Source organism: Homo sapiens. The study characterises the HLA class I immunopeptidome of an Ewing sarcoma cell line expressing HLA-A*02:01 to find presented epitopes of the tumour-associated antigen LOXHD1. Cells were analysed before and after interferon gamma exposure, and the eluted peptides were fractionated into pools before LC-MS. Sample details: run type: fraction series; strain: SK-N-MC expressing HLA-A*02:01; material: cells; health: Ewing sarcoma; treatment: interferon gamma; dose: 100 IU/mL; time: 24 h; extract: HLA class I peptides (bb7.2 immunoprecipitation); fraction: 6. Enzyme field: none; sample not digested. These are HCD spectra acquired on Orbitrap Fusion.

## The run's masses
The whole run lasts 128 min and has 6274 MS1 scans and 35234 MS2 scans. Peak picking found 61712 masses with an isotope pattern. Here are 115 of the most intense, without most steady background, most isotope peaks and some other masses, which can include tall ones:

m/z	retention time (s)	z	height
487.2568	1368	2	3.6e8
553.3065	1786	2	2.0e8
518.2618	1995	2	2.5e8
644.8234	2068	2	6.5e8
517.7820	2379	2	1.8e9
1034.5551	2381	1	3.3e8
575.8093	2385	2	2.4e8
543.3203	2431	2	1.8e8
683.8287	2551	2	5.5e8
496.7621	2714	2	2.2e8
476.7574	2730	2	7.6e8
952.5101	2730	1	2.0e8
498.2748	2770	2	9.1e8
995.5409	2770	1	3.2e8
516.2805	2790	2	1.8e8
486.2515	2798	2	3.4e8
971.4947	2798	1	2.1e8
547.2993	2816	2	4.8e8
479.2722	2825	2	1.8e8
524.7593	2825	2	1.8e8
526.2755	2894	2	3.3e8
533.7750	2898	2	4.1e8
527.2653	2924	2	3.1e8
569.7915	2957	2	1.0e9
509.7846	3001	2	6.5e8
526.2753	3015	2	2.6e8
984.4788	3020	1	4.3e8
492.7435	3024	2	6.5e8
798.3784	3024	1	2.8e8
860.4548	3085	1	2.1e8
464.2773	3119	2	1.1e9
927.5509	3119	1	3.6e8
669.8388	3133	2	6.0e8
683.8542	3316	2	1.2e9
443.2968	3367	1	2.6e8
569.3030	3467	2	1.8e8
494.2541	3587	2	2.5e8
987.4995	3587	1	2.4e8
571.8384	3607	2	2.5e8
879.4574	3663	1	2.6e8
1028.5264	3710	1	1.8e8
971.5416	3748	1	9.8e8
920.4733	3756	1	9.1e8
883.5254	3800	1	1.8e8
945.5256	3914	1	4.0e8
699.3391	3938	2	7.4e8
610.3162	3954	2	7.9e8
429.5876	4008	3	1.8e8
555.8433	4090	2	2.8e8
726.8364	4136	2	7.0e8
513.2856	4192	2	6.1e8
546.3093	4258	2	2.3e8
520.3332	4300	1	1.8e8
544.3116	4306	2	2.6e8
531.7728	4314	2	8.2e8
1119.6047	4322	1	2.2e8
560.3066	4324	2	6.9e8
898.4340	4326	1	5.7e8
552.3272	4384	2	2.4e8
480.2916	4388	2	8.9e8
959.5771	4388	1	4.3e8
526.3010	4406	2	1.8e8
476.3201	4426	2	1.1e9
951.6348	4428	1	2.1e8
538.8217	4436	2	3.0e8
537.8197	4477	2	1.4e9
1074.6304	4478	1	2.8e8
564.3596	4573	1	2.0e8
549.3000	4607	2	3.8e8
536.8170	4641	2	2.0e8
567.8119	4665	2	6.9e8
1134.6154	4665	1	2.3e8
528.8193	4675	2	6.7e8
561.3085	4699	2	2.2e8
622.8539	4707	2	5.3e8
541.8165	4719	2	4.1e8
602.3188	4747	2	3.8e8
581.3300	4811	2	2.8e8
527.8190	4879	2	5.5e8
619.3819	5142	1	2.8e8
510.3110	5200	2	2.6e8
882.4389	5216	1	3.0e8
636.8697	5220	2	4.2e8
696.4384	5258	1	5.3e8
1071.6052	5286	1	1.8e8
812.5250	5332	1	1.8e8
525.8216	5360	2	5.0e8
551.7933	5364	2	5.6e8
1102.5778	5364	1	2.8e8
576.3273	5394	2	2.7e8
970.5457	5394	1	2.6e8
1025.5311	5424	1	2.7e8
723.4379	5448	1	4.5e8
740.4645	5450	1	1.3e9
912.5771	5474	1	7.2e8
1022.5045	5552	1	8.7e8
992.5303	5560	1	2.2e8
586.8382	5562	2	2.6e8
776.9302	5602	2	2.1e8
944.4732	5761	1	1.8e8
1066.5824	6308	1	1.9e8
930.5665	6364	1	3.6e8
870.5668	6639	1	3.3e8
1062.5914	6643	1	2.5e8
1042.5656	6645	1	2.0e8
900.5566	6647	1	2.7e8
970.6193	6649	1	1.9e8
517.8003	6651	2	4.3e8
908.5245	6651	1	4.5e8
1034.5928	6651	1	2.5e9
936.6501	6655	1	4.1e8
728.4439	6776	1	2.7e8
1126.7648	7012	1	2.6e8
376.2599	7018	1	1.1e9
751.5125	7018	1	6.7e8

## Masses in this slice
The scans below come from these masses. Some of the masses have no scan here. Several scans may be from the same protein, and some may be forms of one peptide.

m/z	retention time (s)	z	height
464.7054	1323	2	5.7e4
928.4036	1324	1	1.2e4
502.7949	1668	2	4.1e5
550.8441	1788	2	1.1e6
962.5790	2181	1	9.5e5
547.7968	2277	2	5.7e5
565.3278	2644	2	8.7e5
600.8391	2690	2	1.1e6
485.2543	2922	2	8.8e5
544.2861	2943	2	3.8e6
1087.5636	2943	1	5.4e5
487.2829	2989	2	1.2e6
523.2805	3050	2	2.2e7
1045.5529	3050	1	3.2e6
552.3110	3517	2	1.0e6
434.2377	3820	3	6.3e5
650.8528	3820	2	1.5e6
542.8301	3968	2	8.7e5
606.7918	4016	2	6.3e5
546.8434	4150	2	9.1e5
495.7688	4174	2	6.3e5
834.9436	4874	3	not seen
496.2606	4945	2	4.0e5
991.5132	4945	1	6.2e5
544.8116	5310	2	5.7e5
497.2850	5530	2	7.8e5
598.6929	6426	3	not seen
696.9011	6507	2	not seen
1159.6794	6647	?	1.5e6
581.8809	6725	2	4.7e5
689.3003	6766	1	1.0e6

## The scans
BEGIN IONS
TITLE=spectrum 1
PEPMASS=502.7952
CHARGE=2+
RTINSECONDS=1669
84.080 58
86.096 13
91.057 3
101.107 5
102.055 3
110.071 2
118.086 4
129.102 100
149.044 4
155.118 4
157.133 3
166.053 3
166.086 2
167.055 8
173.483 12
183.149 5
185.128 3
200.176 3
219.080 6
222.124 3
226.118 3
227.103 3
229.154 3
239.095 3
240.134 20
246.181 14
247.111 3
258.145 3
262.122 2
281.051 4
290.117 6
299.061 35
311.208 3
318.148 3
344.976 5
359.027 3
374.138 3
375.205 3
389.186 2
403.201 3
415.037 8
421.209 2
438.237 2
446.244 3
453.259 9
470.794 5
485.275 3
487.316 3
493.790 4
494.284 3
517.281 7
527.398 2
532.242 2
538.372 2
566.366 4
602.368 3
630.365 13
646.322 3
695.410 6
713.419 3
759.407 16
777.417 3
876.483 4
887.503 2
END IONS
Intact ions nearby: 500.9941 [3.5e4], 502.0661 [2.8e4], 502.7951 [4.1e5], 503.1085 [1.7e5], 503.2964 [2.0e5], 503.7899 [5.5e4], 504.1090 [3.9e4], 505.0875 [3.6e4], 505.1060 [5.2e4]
Labelled peaks: y1 (118.086), y2 (246.181), y7 (777.417), y8 (876.483), b3 (375.205), b4 (446.244), b5 (517.281), b6 (630.365), b7 (759.407), b8 (887.503), y2-17 (229.154), y7-64 (713.419), b3-64 (311.208), b6-64 (566.366), b7-64 (695.410), a1 (101.107), a2 (200.176), a6 (602.368), p-64^2 (470.794), p-18^2 (493.790), p-17^2 (494.284), int(M[Oxidation]AA) (290.117), int(VM[Oxidation]A) (318.148), int(VM[Oxidation]AA) (389.186), int(M[Oxidation]AAI) (403.201), K-17 immonium (84.080), L/I immonium (86.096), E immonium (102.055)
Interpretation: KVM[Oxidation]AAIEKV
Certainty: 0.99
Also possible: -
Source protein: B-cell CLL/lymphoma 7 protein family member B (BCL7B, Q9BQE9)

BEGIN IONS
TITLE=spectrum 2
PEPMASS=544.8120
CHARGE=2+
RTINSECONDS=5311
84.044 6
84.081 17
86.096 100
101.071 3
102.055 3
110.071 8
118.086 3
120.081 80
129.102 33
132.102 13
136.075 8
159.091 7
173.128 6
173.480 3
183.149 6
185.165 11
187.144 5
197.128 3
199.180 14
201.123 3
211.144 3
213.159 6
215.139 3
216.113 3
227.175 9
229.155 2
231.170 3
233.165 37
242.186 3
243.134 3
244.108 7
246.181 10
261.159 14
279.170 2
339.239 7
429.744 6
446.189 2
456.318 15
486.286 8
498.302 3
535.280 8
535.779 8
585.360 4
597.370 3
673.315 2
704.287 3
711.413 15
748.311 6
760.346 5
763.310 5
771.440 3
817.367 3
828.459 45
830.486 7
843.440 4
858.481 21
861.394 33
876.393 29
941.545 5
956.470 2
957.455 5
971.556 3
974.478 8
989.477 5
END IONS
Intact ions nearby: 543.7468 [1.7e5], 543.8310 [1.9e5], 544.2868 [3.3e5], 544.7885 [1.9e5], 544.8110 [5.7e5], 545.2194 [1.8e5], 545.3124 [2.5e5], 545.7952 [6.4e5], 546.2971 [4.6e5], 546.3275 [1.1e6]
Labelled peaks: y1 (118.086), y2 (246.181), y4 (456.318), y5 (585.360), y6 (771.440), y7 (828.459), y8 (941.545), b2 (261.159), b7 (843.440), y2-17 (229.155), a2 (233.165), int(PL-28) (183.149), int(PL) (211.144), int(GW-28) (216.113), int(LK) (242.186), int(GW) (244.108), int(PLK) (339.239), E-18 immonium (84.044), K-17 immonium (84.081), L/I immonium (86.096), E immonium (102.055), F immonium (120.081), W immonium (159.091)
Interpretation: FLGWEPLKV
Certainty: 0.99
Also possible: -
Source protein: Polycystin-1 (PKD1, P98161)

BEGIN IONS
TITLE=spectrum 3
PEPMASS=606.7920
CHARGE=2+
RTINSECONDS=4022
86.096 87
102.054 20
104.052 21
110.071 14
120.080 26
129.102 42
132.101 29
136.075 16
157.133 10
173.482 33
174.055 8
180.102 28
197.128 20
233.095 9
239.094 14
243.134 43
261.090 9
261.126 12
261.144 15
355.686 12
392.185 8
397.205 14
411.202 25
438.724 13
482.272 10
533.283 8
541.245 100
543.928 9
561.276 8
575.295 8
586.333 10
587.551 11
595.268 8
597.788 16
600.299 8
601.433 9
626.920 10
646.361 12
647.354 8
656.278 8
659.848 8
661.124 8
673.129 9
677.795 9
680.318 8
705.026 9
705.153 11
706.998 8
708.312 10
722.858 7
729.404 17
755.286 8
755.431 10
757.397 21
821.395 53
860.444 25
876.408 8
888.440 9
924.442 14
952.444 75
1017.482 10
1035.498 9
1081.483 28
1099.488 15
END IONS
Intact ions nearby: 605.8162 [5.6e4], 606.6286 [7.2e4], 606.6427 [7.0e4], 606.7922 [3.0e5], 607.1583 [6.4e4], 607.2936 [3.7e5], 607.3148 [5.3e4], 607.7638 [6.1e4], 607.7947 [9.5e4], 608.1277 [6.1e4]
Labelled peaks: y1 (132.101), y2 (261.144), y3 (392.185), y8 (1099.488), b2 (261.126), b6 (821.395), b6^2 (411.202), b7 (952.444), b8 (1081.483), b8^2 (541.245), y2-18 (243.134), y8-64 (1035.498), b2-64 (197.128), b4-64 (482.272), b6-64 (757.397), b7-64 (888.440), b8-64 (1017.482), a7 (924.442), p-18^2 (597.788), int(ME-28) (233.095), int(ME) (261.090), int(ERFQ) (561.276), L/I immonium (86.096), E immonium (102.054), M immonium (104.052), F immonium (120.080)
Interpretation: IM[Oxidation]ERFQMEL
Certainty: 0.99
Also possible: -
Source protein: DNA repair protein RAD50 (RAD50, Q92878)

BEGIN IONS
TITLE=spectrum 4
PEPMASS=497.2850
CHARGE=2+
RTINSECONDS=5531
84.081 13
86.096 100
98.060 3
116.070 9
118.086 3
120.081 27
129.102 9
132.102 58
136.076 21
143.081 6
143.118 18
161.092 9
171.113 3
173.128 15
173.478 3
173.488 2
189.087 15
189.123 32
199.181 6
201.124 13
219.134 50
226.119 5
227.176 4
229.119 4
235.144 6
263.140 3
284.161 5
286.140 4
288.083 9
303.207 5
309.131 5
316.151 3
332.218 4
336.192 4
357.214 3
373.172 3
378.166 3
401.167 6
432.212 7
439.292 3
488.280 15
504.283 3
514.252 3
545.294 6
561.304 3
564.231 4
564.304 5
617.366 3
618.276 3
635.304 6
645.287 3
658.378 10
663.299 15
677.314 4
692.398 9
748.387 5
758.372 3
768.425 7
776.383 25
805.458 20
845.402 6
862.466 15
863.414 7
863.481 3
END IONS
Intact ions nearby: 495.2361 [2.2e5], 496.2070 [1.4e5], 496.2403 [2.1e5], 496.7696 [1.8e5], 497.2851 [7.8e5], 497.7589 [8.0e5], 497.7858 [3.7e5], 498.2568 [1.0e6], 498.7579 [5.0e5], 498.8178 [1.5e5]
Labelled peaks: y1 (132.102), y2 (189.123), y3 (336.192), y5 (564.304), y6 (692.398), b2 (189.087), b5 (545.294), b6 (658.378), b8 (862.466), y2-18 (171.113), b3-18 (284.161), a2 (161.092), p-18^2 (488.280), int(DL-28) (201.124), int(DL) (229.119), int(LKD) (357.214), int(KDLF) (504.283), K-17 immonium (84.081), L/I immonium (86.096), F immonium (120.081)
Interpretation: STLKDLFGL
Certainty: 0.99
Also possible: -
Source protein: DCC-interacting protein 13-beta (APPL2, Q8NEU8)

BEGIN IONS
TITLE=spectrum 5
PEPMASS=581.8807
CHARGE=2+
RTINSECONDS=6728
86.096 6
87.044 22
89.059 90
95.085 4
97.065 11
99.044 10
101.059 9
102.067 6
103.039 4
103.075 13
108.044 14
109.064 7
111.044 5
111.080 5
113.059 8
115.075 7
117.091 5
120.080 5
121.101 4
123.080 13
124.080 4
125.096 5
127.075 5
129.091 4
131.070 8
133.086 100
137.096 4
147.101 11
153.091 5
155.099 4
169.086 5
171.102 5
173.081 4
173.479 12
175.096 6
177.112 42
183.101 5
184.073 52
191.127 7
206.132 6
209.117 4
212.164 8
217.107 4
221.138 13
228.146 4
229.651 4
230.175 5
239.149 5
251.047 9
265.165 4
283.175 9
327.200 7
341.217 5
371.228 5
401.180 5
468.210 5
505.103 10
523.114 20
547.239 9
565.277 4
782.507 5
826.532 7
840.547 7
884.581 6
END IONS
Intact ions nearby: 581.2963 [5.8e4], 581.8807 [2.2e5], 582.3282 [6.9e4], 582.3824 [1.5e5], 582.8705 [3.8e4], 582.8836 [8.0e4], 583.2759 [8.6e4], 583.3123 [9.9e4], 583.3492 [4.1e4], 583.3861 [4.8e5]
Labelled peaks: none
Interpretation: no reliable match

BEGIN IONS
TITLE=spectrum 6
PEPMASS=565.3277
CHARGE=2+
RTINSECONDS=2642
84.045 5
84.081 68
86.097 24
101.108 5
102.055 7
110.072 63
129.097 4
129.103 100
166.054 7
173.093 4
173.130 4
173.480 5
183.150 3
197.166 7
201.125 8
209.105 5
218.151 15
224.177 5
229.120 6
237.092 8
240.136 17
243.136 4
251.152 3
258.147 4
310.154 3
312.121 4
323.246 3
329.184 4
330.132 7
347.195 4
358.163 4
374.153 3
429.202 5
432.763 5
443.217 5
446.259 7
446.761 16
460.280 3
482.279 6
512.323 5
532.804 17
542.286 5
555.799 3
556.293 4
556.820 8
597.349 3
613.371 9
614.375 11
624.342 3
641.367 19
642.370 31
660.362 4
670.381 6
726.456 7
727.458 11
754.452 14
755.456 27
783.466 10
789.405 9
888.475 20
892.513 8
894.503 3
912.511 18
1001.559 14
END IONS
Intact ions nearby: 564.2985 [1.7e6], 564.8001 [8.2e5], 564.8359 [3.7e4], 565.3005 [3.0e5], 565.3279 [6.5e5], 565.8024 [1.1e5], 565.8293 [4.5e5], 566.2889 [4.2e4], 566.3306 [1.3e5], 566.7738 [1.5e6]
Labelled peaks: y2 (218.151), y3 (347.195), y4 (460.280), y6 (660.362), y7 (789.405), y8 (888.475), y9 (1001.559), b6 (670.381), b7 (783.466), b8 (912.511), y2-17 (201.125), y3-18 (329.184), b2-18 (224.177), b3-18 (323.246), b8-18 (894.503), a1 (101.108), p-17^2 (556.820), int(EEA-18) (312.121), int(EEA) (330.132), int(VEE) (358.163), int(VEEA) (429.202), int(EEAL) (443.217), E-18 immonium (84.045), K-17 immonium (84.081), L/I immonium (86.097), E immonium (102.055)
Interpretation: KLVEEALEKA
Certainty: 0.99
Also possible: -
Source protein: Interferon-induced protein with tetratricopeptide repeats 2 (IFIT2, P09913)
Probable second peptide in the scan: RLLEEIHAM[Oxidation] [z=2] - y1 (166.054), y2 (237.092), y3 (374.153), b4 (512.323), b5 (641.367), b6 (754.452)

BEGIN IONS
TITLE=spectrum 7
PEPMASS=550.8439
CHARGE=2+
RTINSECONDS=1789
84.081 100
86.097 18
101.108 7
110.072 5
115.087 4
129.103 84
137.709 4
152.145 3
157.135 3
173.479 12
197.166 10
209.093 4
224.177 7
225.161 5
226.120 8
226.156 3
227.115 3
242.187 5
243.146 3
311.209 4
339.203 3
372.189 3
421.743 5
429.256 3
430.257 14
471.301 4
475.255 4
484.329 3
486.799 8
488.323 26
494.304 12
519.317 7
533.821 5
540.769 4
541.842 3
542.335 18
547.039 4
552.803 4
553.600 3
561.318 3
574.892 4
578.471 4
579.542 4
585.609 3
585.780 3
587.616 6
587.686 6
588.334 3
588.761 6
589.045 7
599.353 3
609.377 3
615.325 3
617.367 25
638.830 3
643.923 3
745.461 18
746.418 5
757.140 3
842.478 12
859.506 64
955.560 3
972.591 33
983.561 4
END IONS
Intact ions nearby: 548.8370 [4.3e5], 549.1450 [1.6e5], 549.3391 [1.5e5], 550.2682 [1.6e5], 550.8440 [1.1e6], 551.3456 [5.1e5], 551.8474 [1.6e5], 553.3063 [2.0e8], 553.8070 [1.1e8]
Labelled peaks: y4 (488.323), y5 (617.367), y6 (745.461), y7 (859.506), y7^2 (430.257), y8 (972.591), y8^2 (486.799), b2 (242.187), b4 (484.329), y4-17 (471.301), y5-18 (599.353), y7-17 (842.478), y7-17^2 (421.743), y8-17 (955.560), b2-18 (224.177), b2-17 (225.161), b3-17 (339.203), a1 (101.108), p-18^2 (541.842), p-17^2 (542.335), int(NK) (243.146), int(NKE) (372.189), K-17 immonium (84.081), L/I immonium (86.097)
Interpretation: KLNKESRLL
Certainty: 0.98
Also possible: -
Source protein: DNA repair protein RAD50 (RAD50, Q92878)

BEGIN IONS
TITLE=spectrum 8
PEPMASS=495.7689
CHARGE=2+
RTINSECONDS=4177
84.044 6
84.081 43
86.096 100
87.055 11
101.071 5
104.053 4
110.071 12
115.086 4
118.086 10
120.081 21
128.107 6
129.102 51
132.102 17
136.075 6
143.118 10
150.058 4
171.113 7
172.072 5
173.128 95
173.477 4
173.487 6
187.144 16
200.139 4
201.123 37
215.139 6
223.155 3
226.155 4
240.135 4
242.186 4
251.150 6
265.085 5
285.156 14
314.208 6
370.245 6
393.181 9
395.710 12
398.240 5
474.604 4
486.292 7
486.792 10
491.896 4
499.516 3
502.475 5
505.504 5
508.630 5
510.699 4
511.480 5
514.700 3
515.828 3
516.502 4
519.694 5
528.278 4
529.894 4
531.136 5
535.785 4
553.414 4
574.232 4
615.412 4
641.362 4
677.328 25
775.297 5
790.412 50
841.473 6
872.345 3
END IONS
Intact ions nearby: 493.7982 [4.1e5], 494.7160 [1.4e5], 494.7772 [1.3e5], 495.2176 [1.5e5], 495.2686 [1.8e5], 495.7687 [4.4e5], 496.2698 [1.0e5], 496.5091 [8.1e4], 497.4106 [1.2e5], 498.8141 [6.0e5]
Labelled peaks: y1 (150.058), y2 (265.085), y3 (393.181), y6 (677.328), y7 (790.412), y7^2 (395.710), b2 (201.123), b3 (314.208), b8 (841.473), a2 (173.128), int(LG-28) (143.118), int(LG) (171.113), int(GN) (172.072), int(LK) (242.186), int(LGN) (285.156), int(ILGN) (398.240), K-17 immonium (84.081), L/I immonium (86.096), N immonium (87.055), M immonium (104.053)
Interpretation: SILGNLKDM
Certainty: 0.98
Also possible: -
Source protein: Synaptosomal-associated protein 23 (SNAP23, O00161)

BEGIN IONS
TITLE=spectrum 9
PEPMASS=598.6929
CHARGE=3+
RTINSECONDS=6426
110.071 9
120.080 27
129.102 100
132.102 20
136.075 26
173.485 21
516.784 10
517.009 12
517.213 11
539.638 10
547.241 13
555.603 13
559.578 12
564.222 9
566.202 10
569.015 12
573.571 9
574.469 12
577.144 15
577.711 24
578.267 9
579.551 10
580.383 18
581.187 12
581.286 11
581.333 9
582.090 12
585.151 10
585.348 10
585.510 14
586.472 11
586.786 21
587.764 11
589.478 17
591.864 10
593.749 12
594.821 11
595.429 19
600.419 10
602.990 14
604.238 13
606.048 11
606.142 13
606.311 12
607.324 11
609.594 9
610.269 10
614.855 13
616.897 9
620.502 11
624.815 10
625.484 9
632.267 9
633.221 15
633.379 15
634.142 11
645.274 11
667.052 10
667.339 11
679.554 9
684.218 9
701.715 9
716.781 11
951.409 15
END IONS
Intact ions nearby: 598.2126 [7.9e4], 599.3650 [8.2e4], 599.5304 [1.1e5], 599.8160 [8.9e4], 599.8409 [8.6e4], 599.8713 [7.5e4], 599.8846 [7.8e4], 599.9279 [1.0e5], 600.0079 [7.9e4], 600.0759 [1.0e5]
Labelled peaks: none
Interpretation: no confident match

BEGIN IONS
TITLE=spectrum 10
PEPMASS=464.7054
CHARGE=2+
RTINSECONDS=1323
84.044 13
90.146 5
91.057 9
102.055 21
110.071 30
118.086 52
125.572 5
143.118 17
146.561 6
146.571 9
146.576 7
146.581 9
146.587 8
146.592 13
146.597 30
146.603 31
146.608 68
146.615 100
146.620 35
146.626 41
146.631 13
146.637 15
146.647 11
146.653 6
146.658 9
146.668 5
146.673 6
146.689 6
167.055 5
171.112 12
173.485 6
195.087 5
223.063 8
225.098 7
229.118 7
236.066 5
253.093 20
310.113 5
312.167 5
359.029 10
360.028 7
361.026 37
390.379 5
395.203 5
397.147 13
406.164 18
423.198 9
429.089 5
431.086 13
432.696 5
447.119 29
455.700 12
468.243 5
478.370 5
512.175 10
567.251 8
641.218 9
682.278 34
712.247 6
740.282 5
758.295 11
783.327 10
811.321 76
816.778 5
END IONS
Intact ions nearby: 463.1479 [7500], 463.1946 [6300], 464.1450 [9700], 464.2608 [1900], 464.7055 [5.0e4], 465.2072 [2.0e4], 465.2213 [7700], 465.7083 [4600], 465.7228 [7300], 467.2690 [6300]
Labelled peaks: y1 (118.086), y7 (758.295), b2 (171.112), b4 (423.198), b6 (567.251), b7 (682.278), b8 (811.321), b8^2 (406.164), y2-18 (229.118), y7-18 (740.282), a2 (143.118), a4 (395.203), a8 (783.327), p-18^2 (455.700), int(DHG) (310.113), int(DHGS) (397.147), E-18 immonium (84.044), E immonium (102.055), H immonium (110.071)
Interpretation: AVDHGSDEV
Certainty: 0.98
Also possible: -
Source protein: T-complex protein 1 subunit beta (CCT2, P78371)

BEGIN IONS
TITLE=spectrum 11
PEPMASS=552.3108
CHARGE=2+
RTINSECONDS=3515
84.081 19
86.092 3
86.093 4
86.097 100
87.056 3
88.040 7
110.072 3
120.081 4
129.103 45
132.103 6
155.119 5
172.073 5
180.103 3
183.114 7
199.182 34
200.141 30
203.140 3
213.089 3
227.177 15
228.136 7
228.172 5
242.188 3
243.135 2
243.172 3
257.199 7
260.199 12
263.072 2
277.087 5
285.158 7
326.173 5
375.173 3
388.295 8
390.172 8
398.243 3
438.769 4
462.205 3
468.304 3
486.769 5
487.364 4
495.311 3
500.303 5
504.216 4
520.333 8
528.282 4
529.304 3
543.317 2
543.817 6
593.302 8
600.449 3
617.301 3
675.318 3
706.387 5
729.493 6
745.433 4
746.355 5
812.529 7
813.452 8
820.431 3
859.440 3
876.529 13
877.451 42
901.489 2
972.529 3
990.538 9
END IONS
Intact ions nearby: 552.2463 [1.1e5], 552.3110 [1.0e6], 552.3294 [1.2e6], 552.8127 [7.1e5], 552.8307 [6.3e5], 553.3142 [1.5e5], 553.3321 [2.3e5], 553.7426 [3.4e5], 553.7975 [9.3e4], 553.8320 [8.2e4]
Labelled peaks: y1 (132.103), y2 (203.140), y5 (593.302), y6 (706.387), y7 (820.431), y8 (877.451), y9 (990.538), b2 (227.177), b4 (398.243), b8 (901.489), b9 (972.529), b9^2 (486.769), y5-64 (529.304), y8-64 (813.452), y8-18 (859.440), a2 (199.182), int(GN) (172.073), int(LK) (242.188), int(DM[Oxidation]) (263.072), int(LGN) (285.158), int(KDM[Oxidation]A) (462.205), K-17 immonium (84.081), L/I immonium (86.097), N immonium (87.056), D immonium (88.040)
Interpretation: ILGNLKDM[Oxidation]AL
Certainty: 0.99
Also possible: -
Source protein: Synaptosomal-associated protein 23 (SNAP23, O00161)
Probable second peptide in the scan: NLM[Oxidation]EIVKKL [z=2] - b2 (228.136), y2 (260.199), b3 (375.173), y3 (388.295), y4 (487.364), b4 (504.216), y5 (600.449), b5 (617.301), y6 (729.493), y7 (876.529)

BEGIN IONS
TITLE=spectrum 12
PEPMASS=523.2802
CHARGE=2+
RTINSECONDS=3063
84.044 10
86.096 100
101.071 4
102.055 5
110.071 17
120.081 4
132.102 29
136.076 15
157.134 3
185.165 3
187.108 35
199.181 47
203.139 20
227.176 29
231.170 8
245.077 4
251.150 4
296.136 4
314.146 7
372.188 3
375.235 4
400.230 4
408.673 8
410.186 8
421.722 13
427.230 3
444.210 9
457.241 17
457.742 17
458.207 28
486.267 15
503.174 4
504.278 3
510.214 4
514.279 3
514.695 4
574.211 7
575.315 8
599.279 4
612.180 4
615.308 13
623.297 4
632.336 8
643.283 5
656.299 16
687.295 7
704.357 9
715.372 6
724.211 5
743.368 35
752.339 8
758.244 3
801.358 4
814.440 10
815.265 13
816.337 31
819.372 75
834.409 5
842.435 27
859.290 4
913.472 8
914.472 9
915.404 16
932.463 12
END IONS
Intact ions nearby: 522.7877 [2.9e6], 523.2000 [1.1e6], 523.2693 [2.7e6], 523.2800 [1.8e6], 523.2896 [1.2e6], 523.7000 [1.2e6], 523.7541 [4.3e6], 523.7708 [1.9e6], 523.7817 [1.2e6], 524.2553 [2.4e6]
Labelled peaks: y1 (132.102), y3 (375.235), y4 (504.278), y5 (575.315), y6 (704.357), y8 (932.463), b2 (227.176), y4-18 (486.267), a2 (199.181), p-18^2 (514.279), int(DE) (245.077), E-18 immonium (84.044), L/I immonium (86.096), E immonium (102.055)
Interpretation: ILDEAERSL
Certainty: 0.99
Also possible: -
Source protein: T-complex protein 1 subunit beta (CCT2, P78371)

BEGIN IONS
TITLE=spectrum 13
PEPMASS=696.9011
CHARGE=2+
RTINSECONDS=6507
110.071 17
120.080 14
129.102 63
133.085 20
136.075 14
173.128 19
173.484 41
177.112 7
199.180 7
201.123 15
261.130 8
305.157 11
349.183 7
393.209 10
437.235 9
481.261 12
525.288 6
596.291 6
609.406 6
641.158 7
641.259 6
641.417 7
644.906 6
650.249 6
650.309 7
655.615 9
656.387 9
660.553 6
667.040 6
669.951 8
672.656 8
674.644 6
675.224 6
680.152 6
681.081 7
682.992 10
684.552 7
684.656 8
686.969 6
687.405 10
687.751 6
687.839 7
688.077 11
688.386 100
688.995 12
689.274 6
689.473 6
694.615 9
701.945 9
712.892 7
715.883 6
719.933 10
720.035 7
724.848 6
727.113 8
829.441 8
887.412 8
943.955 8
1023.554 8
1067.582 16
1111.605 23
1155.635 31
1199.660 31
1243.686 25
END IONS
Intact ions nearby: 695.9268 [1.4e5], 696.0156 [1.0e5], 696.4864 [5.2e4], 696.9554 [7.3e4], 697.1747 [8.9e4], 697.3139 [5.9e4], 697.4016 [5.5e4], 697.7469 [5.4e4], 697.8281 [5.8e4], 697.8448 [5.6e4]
Labelled peaks: none
Interpretation: no confident match

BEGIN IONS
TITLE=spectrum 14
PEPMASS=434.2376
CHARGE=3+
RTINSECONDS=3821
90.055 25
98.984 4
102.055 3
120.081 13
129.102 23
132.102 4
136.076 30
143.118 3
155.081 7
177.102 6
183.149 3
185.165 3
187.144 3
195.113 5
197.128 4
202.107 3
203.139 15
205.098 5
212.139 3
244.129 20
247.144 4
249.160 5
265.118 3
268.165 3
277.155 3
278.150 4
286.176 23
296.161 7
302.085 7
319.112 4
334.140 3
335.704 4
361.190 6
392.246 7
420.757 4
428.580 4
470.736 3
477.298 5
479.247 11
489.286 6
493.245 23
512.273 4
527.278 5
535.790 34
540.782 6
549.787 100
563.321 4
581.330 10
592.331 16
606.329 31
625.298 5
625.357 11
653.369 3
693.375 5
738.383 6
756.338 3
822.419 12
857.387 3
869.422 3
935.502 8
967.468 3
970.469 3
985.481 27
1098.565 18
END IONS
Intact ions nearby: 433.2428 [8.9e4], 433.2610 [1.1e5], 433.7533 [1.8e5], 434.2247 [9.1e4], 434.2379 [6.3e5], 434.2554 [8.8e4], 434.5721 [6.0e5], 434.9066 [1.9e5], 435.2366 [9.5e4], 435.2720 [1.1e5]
Labelled peaks: y1 (90.055), y2 (203.139), b3 (361.190), b4 (489.286), b6 (693.375), b7 (822.419), b8 (985.481), b8^2 (493.245), b9 (1098.565), b9^2 (549.787), b10^2 (606.329), y9-18^2 (527.278), b2-18 (212.139), b8-18 (967.468), b9-18^2 (540.782), int(GF-28) (177.102), int(GF) (205.098), int(YI-28) (249.160), int(YI) (277.155), int(GFE) (334.140), E immonium (102.055), F immonium (120.081), Y immonium (136.076)
Interpretation: KTMKGFEYILA
Certainty: 0.99
Also possible: -
Source protein: PRELI domain-containing protein 1, mitochondrial (PRELID1, Q9Y255)

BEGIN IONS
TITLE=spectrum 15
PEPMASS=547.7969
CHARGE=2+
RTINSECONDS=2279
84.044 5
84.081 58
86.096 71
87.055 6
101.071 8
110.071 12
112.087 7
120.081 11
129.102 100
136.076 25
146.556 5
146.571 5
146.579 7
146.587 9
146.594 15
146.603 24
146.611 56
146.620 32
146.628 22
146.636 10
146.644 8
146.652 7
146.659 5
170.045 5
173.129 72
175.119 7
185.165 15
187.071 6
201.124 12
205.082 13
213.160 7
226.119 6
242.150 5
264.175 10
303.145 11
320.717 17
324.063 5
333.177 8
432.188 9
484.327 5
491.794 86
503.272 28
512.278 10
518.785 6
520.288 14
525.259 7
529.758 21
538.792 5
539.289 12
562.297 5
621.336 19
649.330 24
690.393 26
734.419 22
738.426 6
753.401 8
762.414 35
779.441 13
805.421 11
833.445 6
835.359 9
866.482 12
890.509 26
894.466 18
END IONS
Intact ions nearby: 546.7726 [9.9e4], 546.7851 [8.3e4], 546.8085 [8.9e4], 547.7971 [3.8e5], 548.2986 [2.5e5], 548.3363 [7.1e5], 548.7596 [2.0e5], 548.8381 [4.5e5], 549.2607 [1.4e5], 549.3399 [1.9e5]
Labelled peaks: y2 (205.082), y3 (333.177), y7 (894.466), b2 (201.124), b4 (520.288), b5 (649.330), b6 (762.414), b7 (890.509), b8^2 (503.272), y2-18 (187.071), a2 (173.129), a5 (621.336), a6 (734.419), p-18^2 (538.792), int(LYRE) (562.297), E-18 immonium (84.044), K-17 immonium (84.081), L/I immonium (86.096), R-17 immonium (112.087), Y immonium (136.076)
Interpretation: SLYREIKDA
Certainty: 0.99
Also possible: -
Source protein: DNA repair protein RAD50 (RAD50, Q92878)

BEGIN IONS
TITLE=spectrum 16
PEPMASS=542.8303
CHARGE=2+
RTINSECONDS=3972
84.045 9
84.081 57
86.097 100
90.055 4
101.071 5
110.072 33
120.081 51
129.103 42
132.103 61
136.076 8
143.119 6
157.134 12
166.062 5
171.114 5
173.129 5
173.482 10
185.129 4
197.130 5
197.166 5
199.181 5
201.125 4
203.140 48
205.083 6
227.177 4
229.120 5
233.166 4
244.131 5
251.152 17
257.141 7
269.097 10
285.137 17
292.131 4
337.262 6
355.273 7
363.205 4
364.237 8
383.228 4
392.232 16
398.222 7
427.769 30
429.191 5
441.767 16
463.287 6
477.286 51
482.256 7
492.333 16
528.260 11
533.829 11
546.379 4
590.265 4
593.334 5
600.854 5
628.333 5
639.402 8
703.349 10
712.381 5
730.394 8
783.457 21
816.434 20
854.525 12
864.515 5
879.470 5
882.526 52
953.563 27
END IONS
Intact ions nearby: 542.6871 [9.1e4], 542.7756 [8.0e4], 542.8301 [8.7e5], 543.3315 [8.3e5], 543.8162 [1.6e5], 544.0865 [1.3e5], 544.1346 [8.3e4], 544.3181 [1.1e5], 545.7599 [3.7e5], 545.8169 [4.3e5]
Labelled peaks: y1 (132.103), y2 (203.140), y6 (593.334), y7 (730.394), b3 (355.273), b4 (492.333), b5 (639.402), b7 (783.457), b7^2 (392.232), b8 (882.526), b8^2 (441.767), b9 (953.563), b9^2 (477.286), y2-18 (185.129), y7-18 (712.381), b3-18 (337.262), b7-18^2 (383.228), b8-18 (864.515), a8 (854.525), p-18^2 (533.829), int(VA-28) (143.119), int(VA) (171.114), int(LI-28) (199.181), int(LI) (227.177), int(SGV) (244.131), int(IH) (251.152), int(HF-28) (257.141), int(HF) (285.137), int(FSG) (292.131), int(LIH) (364.237), int(IHF) (398.222), int(HFSG) (429.191), K-17 immonium (84.081), L/I immonium (86.097), H immonium (110.072), F immonium (120.081)
Interpretation: KLIHFSGVAL
Certainty: 0.99
Also possible: -
Source protein: T-complex protein 1 subunit beta (CCT2, P78371)

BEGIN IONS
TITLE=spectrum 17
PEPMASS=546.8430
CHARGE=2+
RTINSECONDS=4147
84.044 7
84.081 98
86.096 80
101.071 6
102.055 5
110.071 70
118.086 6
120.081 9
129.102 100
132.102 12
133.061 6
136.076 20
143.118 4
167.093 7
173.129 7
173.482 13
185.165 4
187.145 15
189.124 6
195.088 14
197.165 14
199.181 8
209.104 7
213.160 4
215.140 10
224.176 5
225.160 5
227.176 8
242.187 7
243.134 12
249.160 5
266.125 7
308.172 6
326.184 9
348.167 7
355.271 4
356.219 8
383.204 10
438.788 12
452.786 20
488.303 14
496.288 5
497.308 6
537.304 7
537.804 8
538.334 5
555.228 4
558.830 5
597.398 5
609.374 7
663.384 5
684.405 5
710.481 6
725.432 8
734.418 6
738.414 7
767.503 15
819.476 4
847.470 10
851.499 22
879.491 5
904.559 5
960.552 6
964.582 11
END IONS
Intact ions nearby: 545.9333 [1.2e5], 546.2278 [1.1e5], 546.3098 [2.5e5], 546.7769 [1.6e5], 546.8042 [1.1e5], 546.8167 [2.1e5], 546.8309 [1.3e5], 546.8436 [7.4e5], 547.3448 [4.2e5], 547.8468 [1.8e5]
Labelled peaks: y1 (118.086), y2 (189.124), y3 (326.184), y4 (383.204), y5 (496.288), y6 (609.374), y7 (738.414), y8 (851.499), y9 (964.582), b2 (242.187), b3 (355.271), b5 (597.398), b6 (710.481), b7 (767.503), b8 (904.559), b8^2 (452.786), b9^2 (488.303), y3-18 (308.172), b2-18 (224.176), b2-17 (225.160), p-17^2 (538.334), int(GHA) (266.125), int(LLE) (356.219), E-18 immonium (84.044), K-17 immonium (84.081), L/I immonium (86.096), E immonium (102.055), H immonium (110.071)
Interpretation: KLLELIGHAV
Certainty: 0.99
Also possible: -
Source protein: Interferon-induced protein with tetratricopeptide repeats 2 (IFIT2, P09913)

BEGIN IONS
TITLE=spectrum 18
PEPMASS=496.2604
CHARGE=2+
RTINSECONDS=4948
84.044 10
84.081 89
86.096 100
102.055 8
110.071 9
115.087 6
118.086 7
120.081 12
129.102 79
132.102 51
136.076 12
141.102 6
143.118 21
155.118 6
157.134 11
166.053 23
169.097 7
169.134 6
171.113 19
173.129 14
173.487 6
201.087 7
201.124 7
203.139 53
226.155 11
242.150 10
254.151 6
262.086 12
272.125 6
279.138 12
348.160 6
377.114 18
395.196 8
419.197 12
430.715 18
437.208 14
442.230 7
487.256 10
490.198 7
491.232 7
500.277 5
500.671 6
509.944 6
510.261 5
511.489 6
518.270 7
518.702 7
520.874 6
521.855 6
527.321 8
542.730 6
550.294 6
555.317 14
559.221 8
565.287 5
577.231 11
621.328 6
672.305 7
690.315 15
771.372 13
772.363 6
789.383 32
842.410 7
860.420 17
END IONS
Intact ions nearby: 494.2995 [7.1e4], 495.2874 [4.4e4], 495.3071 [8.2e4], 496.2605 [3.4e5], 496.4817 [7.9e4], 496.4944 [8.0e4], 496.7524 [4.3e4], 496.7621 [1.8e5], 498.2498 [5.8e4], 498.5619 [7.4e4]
Labelled peaks: y1 (132.102), y2 (203.139), b2 (201.124), b3 (348.160), b5 (577.231), b6 (690.315), b7 (789.383), b8 (860.420), b5-18 (559.221), b6-18 (672.305), b7-18 (771.372), b7-17 (772.363), b8-18 (842.410), a2 (173.129), p-18^2 (487.256), int(M[Oxidation]ND) (377.114), int(NDLV) (442.230), int(IM[Oxidation]ND) (490.198), L/I immonium (86.096)
Interpretation: SIM[Oxidation]NDLVAL
Certainty: 0.99
Also possible: -
Source protein: Mitogen-activated protein kinase kinase kinase 3 (MAP3K3, Q99759)

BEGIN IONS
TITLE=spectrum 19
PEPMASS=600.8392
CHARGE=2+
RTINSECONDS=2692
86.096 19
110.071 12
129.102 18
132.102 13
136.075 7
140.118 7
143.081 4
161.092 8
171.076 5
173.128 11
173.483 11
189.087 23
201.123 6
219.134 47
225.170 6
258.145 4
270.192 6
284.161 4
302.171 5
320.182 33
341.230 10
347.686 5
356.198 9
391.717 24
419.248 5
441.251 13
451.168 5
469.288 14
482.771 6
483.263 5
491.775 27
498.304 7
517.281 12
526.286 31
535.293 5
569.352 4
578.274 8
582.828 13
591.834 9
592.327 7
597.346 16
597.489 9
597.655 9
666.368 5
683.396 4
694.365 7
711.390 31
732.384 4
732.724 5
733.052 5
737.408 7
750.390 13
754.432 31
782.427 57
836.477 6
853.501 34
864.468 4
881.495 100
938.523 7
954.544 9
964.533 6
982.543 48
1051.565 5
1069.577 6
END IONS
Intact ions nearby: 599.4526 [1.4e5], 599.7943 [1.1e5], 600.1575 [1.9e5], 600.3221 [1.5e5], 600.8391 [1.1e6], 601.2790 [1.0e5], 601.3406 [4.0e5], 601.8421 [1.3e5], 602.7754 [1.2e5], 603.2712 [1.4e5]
Labelled peaks: y1 (132.102), y2 (219.134), y3 (320.182), y4 (419.248), y7 (732.384), b2 (270.192), b3 (341.230), b4 (469.288), b5 (597.346), b6 (711.390), b6^2 (356.198), b7 (782.427), b7^2 (391.717), b8 (881.495), b8^2 (441.251), b9 (982.543), b9^2 (491.775), b10 (1069.577), b10^2 (535.293), y2-18 (201.123), y3-18 (302.171), b6-17 (694.365), b6-17^2 (347.686), b8-17 (864.468), b9-18 (964.533), b9-18^2 (482.771), b9-17^2 (483.263), b10-18 (1051.565), b10-18^2 (526.286), a5 (569.352), a6 (683.396), a7 (754.432), a8 (853.501), a9 (954.544), p-18^2 (591.834), p-17^2 (592.327), int(TS-28) (161.092), int(TS-18) (171.076), int(TS) (189.087), L/I immonium (86.096)
Interpretation: RLAQQNAVTSL
Certainty: 0.99
Also possible: -
Source protein: Protein-tyrosine kinase 2-beta (PTK2B, Q14289)

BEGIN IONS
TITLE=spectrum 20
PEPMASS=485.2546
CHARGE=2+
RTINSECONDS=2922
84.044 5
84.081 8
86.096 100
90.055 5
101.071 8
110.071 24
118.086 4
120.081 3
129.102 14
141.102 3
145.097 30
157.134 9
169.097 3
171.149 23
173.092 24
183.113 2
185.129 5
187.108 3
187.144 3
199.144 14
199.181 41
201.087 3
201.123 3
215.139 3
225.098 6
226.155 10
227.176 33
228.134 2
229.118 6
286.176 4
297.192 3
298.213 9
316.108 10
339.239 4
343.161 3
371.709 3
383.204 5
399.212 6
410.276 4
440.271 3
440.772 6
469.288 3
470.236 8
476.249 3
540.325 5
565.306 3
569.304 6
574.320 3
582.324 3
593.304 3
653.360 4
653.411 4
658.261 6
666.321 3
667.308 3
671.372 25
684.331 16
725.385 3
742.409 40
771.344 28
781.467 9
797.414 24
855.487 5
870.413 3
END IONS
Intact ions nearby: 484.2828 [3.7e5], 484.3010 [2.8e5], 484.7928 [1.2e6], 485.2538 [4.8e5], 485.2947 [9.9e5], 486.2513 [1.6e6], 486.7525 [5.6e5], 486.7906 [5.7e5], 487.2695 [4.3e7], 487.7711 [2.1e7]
Labelled peaks: y3 (383.204), y4 (470.236), y5 (569.304), y6 (684.331), y7 (797.414), y7^2 (399.212), b2 (173.092), b3 (286.176), y2-18 (228.134), y2-17 (229.118), y6-18 (666.321), y6-17 (667.308), a2 (145.097), p-18^2 (476.249), L/I immonium (86.096), H immonium (110.071)
Interpretation: TALDVSHNL
Certainty: 0.99
Also possible: -
Source protein: Polycystin-1 (PKD1, P98161)
Probable second peptide in the scan: LLAPKLNEA [z=2] - y1 (90.055), b2 (227.176), b3 (298.213), y5 (574.320), y6 (671.372), y7 (742.409)

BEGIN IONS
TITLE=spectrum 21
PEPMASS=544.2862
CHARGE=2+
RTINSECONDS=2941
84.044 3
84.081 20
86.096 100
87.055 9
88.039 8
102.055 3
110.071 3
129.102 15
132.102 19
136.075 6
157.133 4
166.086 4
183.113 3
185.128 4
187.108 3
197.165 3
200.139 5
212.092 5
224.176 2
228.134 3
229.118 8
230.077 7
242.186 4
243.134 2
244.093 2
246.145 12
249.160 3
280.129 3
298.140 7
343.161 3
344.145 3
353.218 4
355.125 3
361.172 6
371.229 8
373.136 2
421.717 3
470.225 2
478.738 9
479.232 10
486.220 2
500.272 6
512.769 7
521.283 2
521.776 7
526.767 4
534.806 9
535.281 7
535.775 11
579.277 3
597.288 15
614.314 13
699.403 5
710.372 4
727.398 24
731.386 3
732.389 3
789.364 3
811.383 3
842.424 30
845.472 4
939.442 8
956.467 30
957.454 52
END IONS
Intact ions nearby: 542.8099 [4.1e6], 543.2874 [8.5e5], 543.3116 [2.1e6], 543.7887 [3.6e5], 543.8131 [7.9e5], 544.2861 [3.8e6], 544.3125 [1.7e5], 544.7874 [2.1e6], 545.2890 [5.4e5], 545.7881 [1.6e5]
Labelled peaks: y1 (132.102), y2 (246.145), y3 (361.172), b2 (242.186), b3 (371.229), b4 (500.272), b5 (614.314), b6 (727.398), b7 (842.424), b7^2 (421.717), b8 (956.467), b8^2 (478.738), y2-18 (228.134), y2-17 (229.118), y3-18 (343.161), y3-17 (344.145), b2-18 (224.176), b3-18 (353.218), b5-17 (597.288), b6-17 (710.372), b8-17 (939.442), b8-17^2 (470.225), a6 (699.403), p-18^2 (535.281), p-17^2 (535.775), int(DN) (230.077), int(LE) (243.134), int(EN) (244.093), int(EEN-18) (355.125), int(EEN) (373.136), int(LEEN) (486.220), E-18 immonium (84.044), K-17 immonium (84.081), L/I immonium (86.096), N immonium (87.055), D immonium (88.039), E immonium (102.055)
Interpretation: KLEENIDNI
Certainty: 0.99
Also possible: -
Source protein: DNA repair protein RAD50 (RAD50, Q92878)

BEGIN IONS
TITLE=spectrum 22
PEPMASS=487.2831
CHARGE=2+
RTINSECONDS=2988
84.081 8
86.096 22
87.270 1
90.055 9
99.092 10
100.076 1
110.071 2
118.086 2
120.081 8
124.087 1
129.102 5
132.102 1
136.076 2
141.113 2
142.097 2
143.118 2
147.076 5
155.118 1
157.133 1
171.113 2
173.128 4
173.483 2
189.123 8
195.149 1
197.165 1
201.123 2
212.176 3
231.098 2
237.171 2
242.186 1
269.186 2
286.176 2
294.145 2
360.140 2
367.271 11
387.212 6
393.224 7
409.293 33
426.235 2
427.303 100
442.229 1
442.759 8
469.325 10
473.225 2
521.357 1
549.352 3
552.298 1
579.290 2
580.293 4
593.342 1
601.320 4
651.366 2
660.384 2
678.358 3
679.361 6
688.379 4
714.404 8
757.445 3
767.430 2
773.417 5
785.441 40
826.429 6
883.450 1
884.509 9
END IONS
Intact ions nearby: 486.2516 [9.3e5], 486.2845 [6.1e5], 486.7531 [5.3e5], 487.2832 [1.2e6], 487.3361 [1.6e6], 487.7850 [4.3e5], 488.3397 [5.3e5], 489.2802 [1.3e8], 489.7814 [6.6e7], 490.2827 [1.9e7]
Labelled peaks: y1 (90.055), y2 (189.123), b2 (242.186), b5 (601.320), b6 (714.404), b7 (785.441), b7^2 (393.224), b8 (884.509), b8^2 (442.759), y2-18 (171.113), b7-18 (767.430), a7 (757.445), int(TEE) (360.140), int(LTEE) (473.225), K-17 immonium (84.081), L/I immonium (86.096)
Interpretation: KLTEELAVA
Certainty: 0.99
Also possible: -
Source protein: Protein RUFY3 (RUFY3, Q7L099)

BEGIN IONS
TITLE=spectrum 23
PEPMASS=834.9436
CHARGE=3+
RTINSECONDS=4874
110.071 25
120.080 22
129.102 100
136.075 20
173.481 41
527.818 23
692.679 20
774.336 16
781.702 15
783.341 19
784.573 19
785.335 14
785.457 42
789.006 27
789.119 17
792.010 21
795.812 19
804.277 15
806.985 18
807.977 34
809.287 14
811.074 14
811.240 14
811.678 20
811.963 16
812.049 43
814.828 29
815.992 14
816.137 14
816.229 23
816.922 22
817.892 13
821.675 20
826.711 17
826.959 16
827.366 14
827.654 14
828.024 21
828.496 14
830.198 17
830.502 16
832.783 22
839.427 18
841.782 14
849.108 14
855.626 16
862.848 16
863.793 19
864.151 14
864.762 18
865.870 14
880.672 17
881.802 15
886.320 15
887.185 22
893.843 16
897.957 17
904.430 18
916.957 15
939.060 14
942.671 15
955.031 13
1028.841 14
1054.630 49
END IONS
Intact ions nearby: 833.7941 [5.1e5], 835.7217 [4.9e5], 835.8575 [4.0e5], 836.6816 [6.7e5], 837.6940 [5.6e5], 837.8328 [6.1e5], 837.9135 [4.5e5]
Labelled peaks: none
Interpretation: no peptide assigned

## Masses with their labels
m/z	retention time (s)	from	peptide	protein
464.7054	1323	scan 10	AVDHGSDEV	CCT2
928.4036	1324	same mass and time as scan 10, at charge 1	AVDHGSDEV	CCT2
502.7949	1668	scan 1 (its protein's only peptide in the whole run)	KVM[Oxidation]AAIEKV	BCL7B (rests on one peptide)
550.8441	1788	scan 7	KLNKESRLL	RAD50
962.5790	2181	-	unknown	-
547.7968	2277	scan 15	SLYREIKDA	RAD50
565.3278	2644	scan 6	KLVEEALEKA	IFIT2
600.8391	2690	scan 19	RLAQQNAVTSL	PTK2B
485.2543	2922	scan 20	TALDVSHNL	PKD1
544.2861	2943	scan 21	KLEENIDNI	RAD50
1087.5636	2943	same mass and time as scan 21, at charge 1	KLEENIDNI	RAD50
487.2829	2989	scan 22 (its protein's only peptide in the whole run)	KLTEELAVA	RUFY3 (rests on one peptide)
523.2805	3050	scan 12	ILDEAERSL	CCT2
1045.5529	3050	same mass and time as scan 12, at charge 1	ILDEAERSL	CCT2
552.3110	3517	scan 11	ILGNLKDM[Oxidation]AL	SNAP23
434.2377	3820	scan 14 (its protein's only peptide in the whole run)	KTMKGFEYILA	PRELID1 (rests on one peptide)
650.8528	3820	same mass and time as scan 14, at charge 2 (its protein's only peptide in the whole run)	KTMKGFEYILA	PRELID1 (rests on one peptide)
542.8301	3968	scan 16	KLIHFSGVAL	CCT2
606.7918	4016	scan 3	IM[Oxidation]ERFQMEL	RAD50
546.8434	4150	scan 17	KLLELIGHAV	IFIT2
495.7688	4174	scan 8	SILGNLKDM	SNAP23
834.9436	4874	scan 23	unknown	-
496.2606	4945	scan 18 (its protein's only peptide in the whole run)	SIM[Oxidation]NDLVAL	MAP3K3 (rests on one peptide)
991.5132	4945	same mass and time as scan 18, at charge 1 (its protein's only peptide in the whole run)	SIM[Oxidation]NDLVAL	MAP3K3 (rests on one peptide)
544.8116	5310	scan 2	FLGWEPLKV	PKD1
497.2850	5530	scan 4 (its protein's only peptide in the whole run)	STLKDLFGL	APPL2 (rests on one peptide)
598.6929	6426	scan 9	unknown	-
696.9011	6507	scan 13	unknown	-
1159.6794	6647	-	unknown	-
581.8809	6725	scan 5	unknown	-
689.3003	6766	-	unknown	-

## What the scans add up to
- Scans 2 and 20: 2 peptides of Polycystin-1 (PKD1, P98161). These scans cover residues 70-78 and 3600-3608 of its 4303 residues.
- Scans 3, 7, 15 and 21: 4 peptides of DNA repair protein RAD50 (RAD50, Q92878). These scans cover residues 331-339, 794-802, 900-908 and 1059-1067 of its 1312 residues.
- Scans 6 and 17: 2 peptides of Interferon-induced protein with tetratricopeptide repeats 2 (IFIT2, P09913). These scans cover residues 234-243 and 311-320 of its 472 residues.
- Scans 8 and 11: 2 peptides of Synaptosomal-associated protein 23 (SNAP23, O00161). These scans cover residues 161-171 of its 211 residues.
- Scans 10, 12 and 16: 3 peptides of T-complex protein 1 subunit beta (CCT2, P78371). These scans cover residues 145-153, 358-367 and 382-390 of its 535 residues.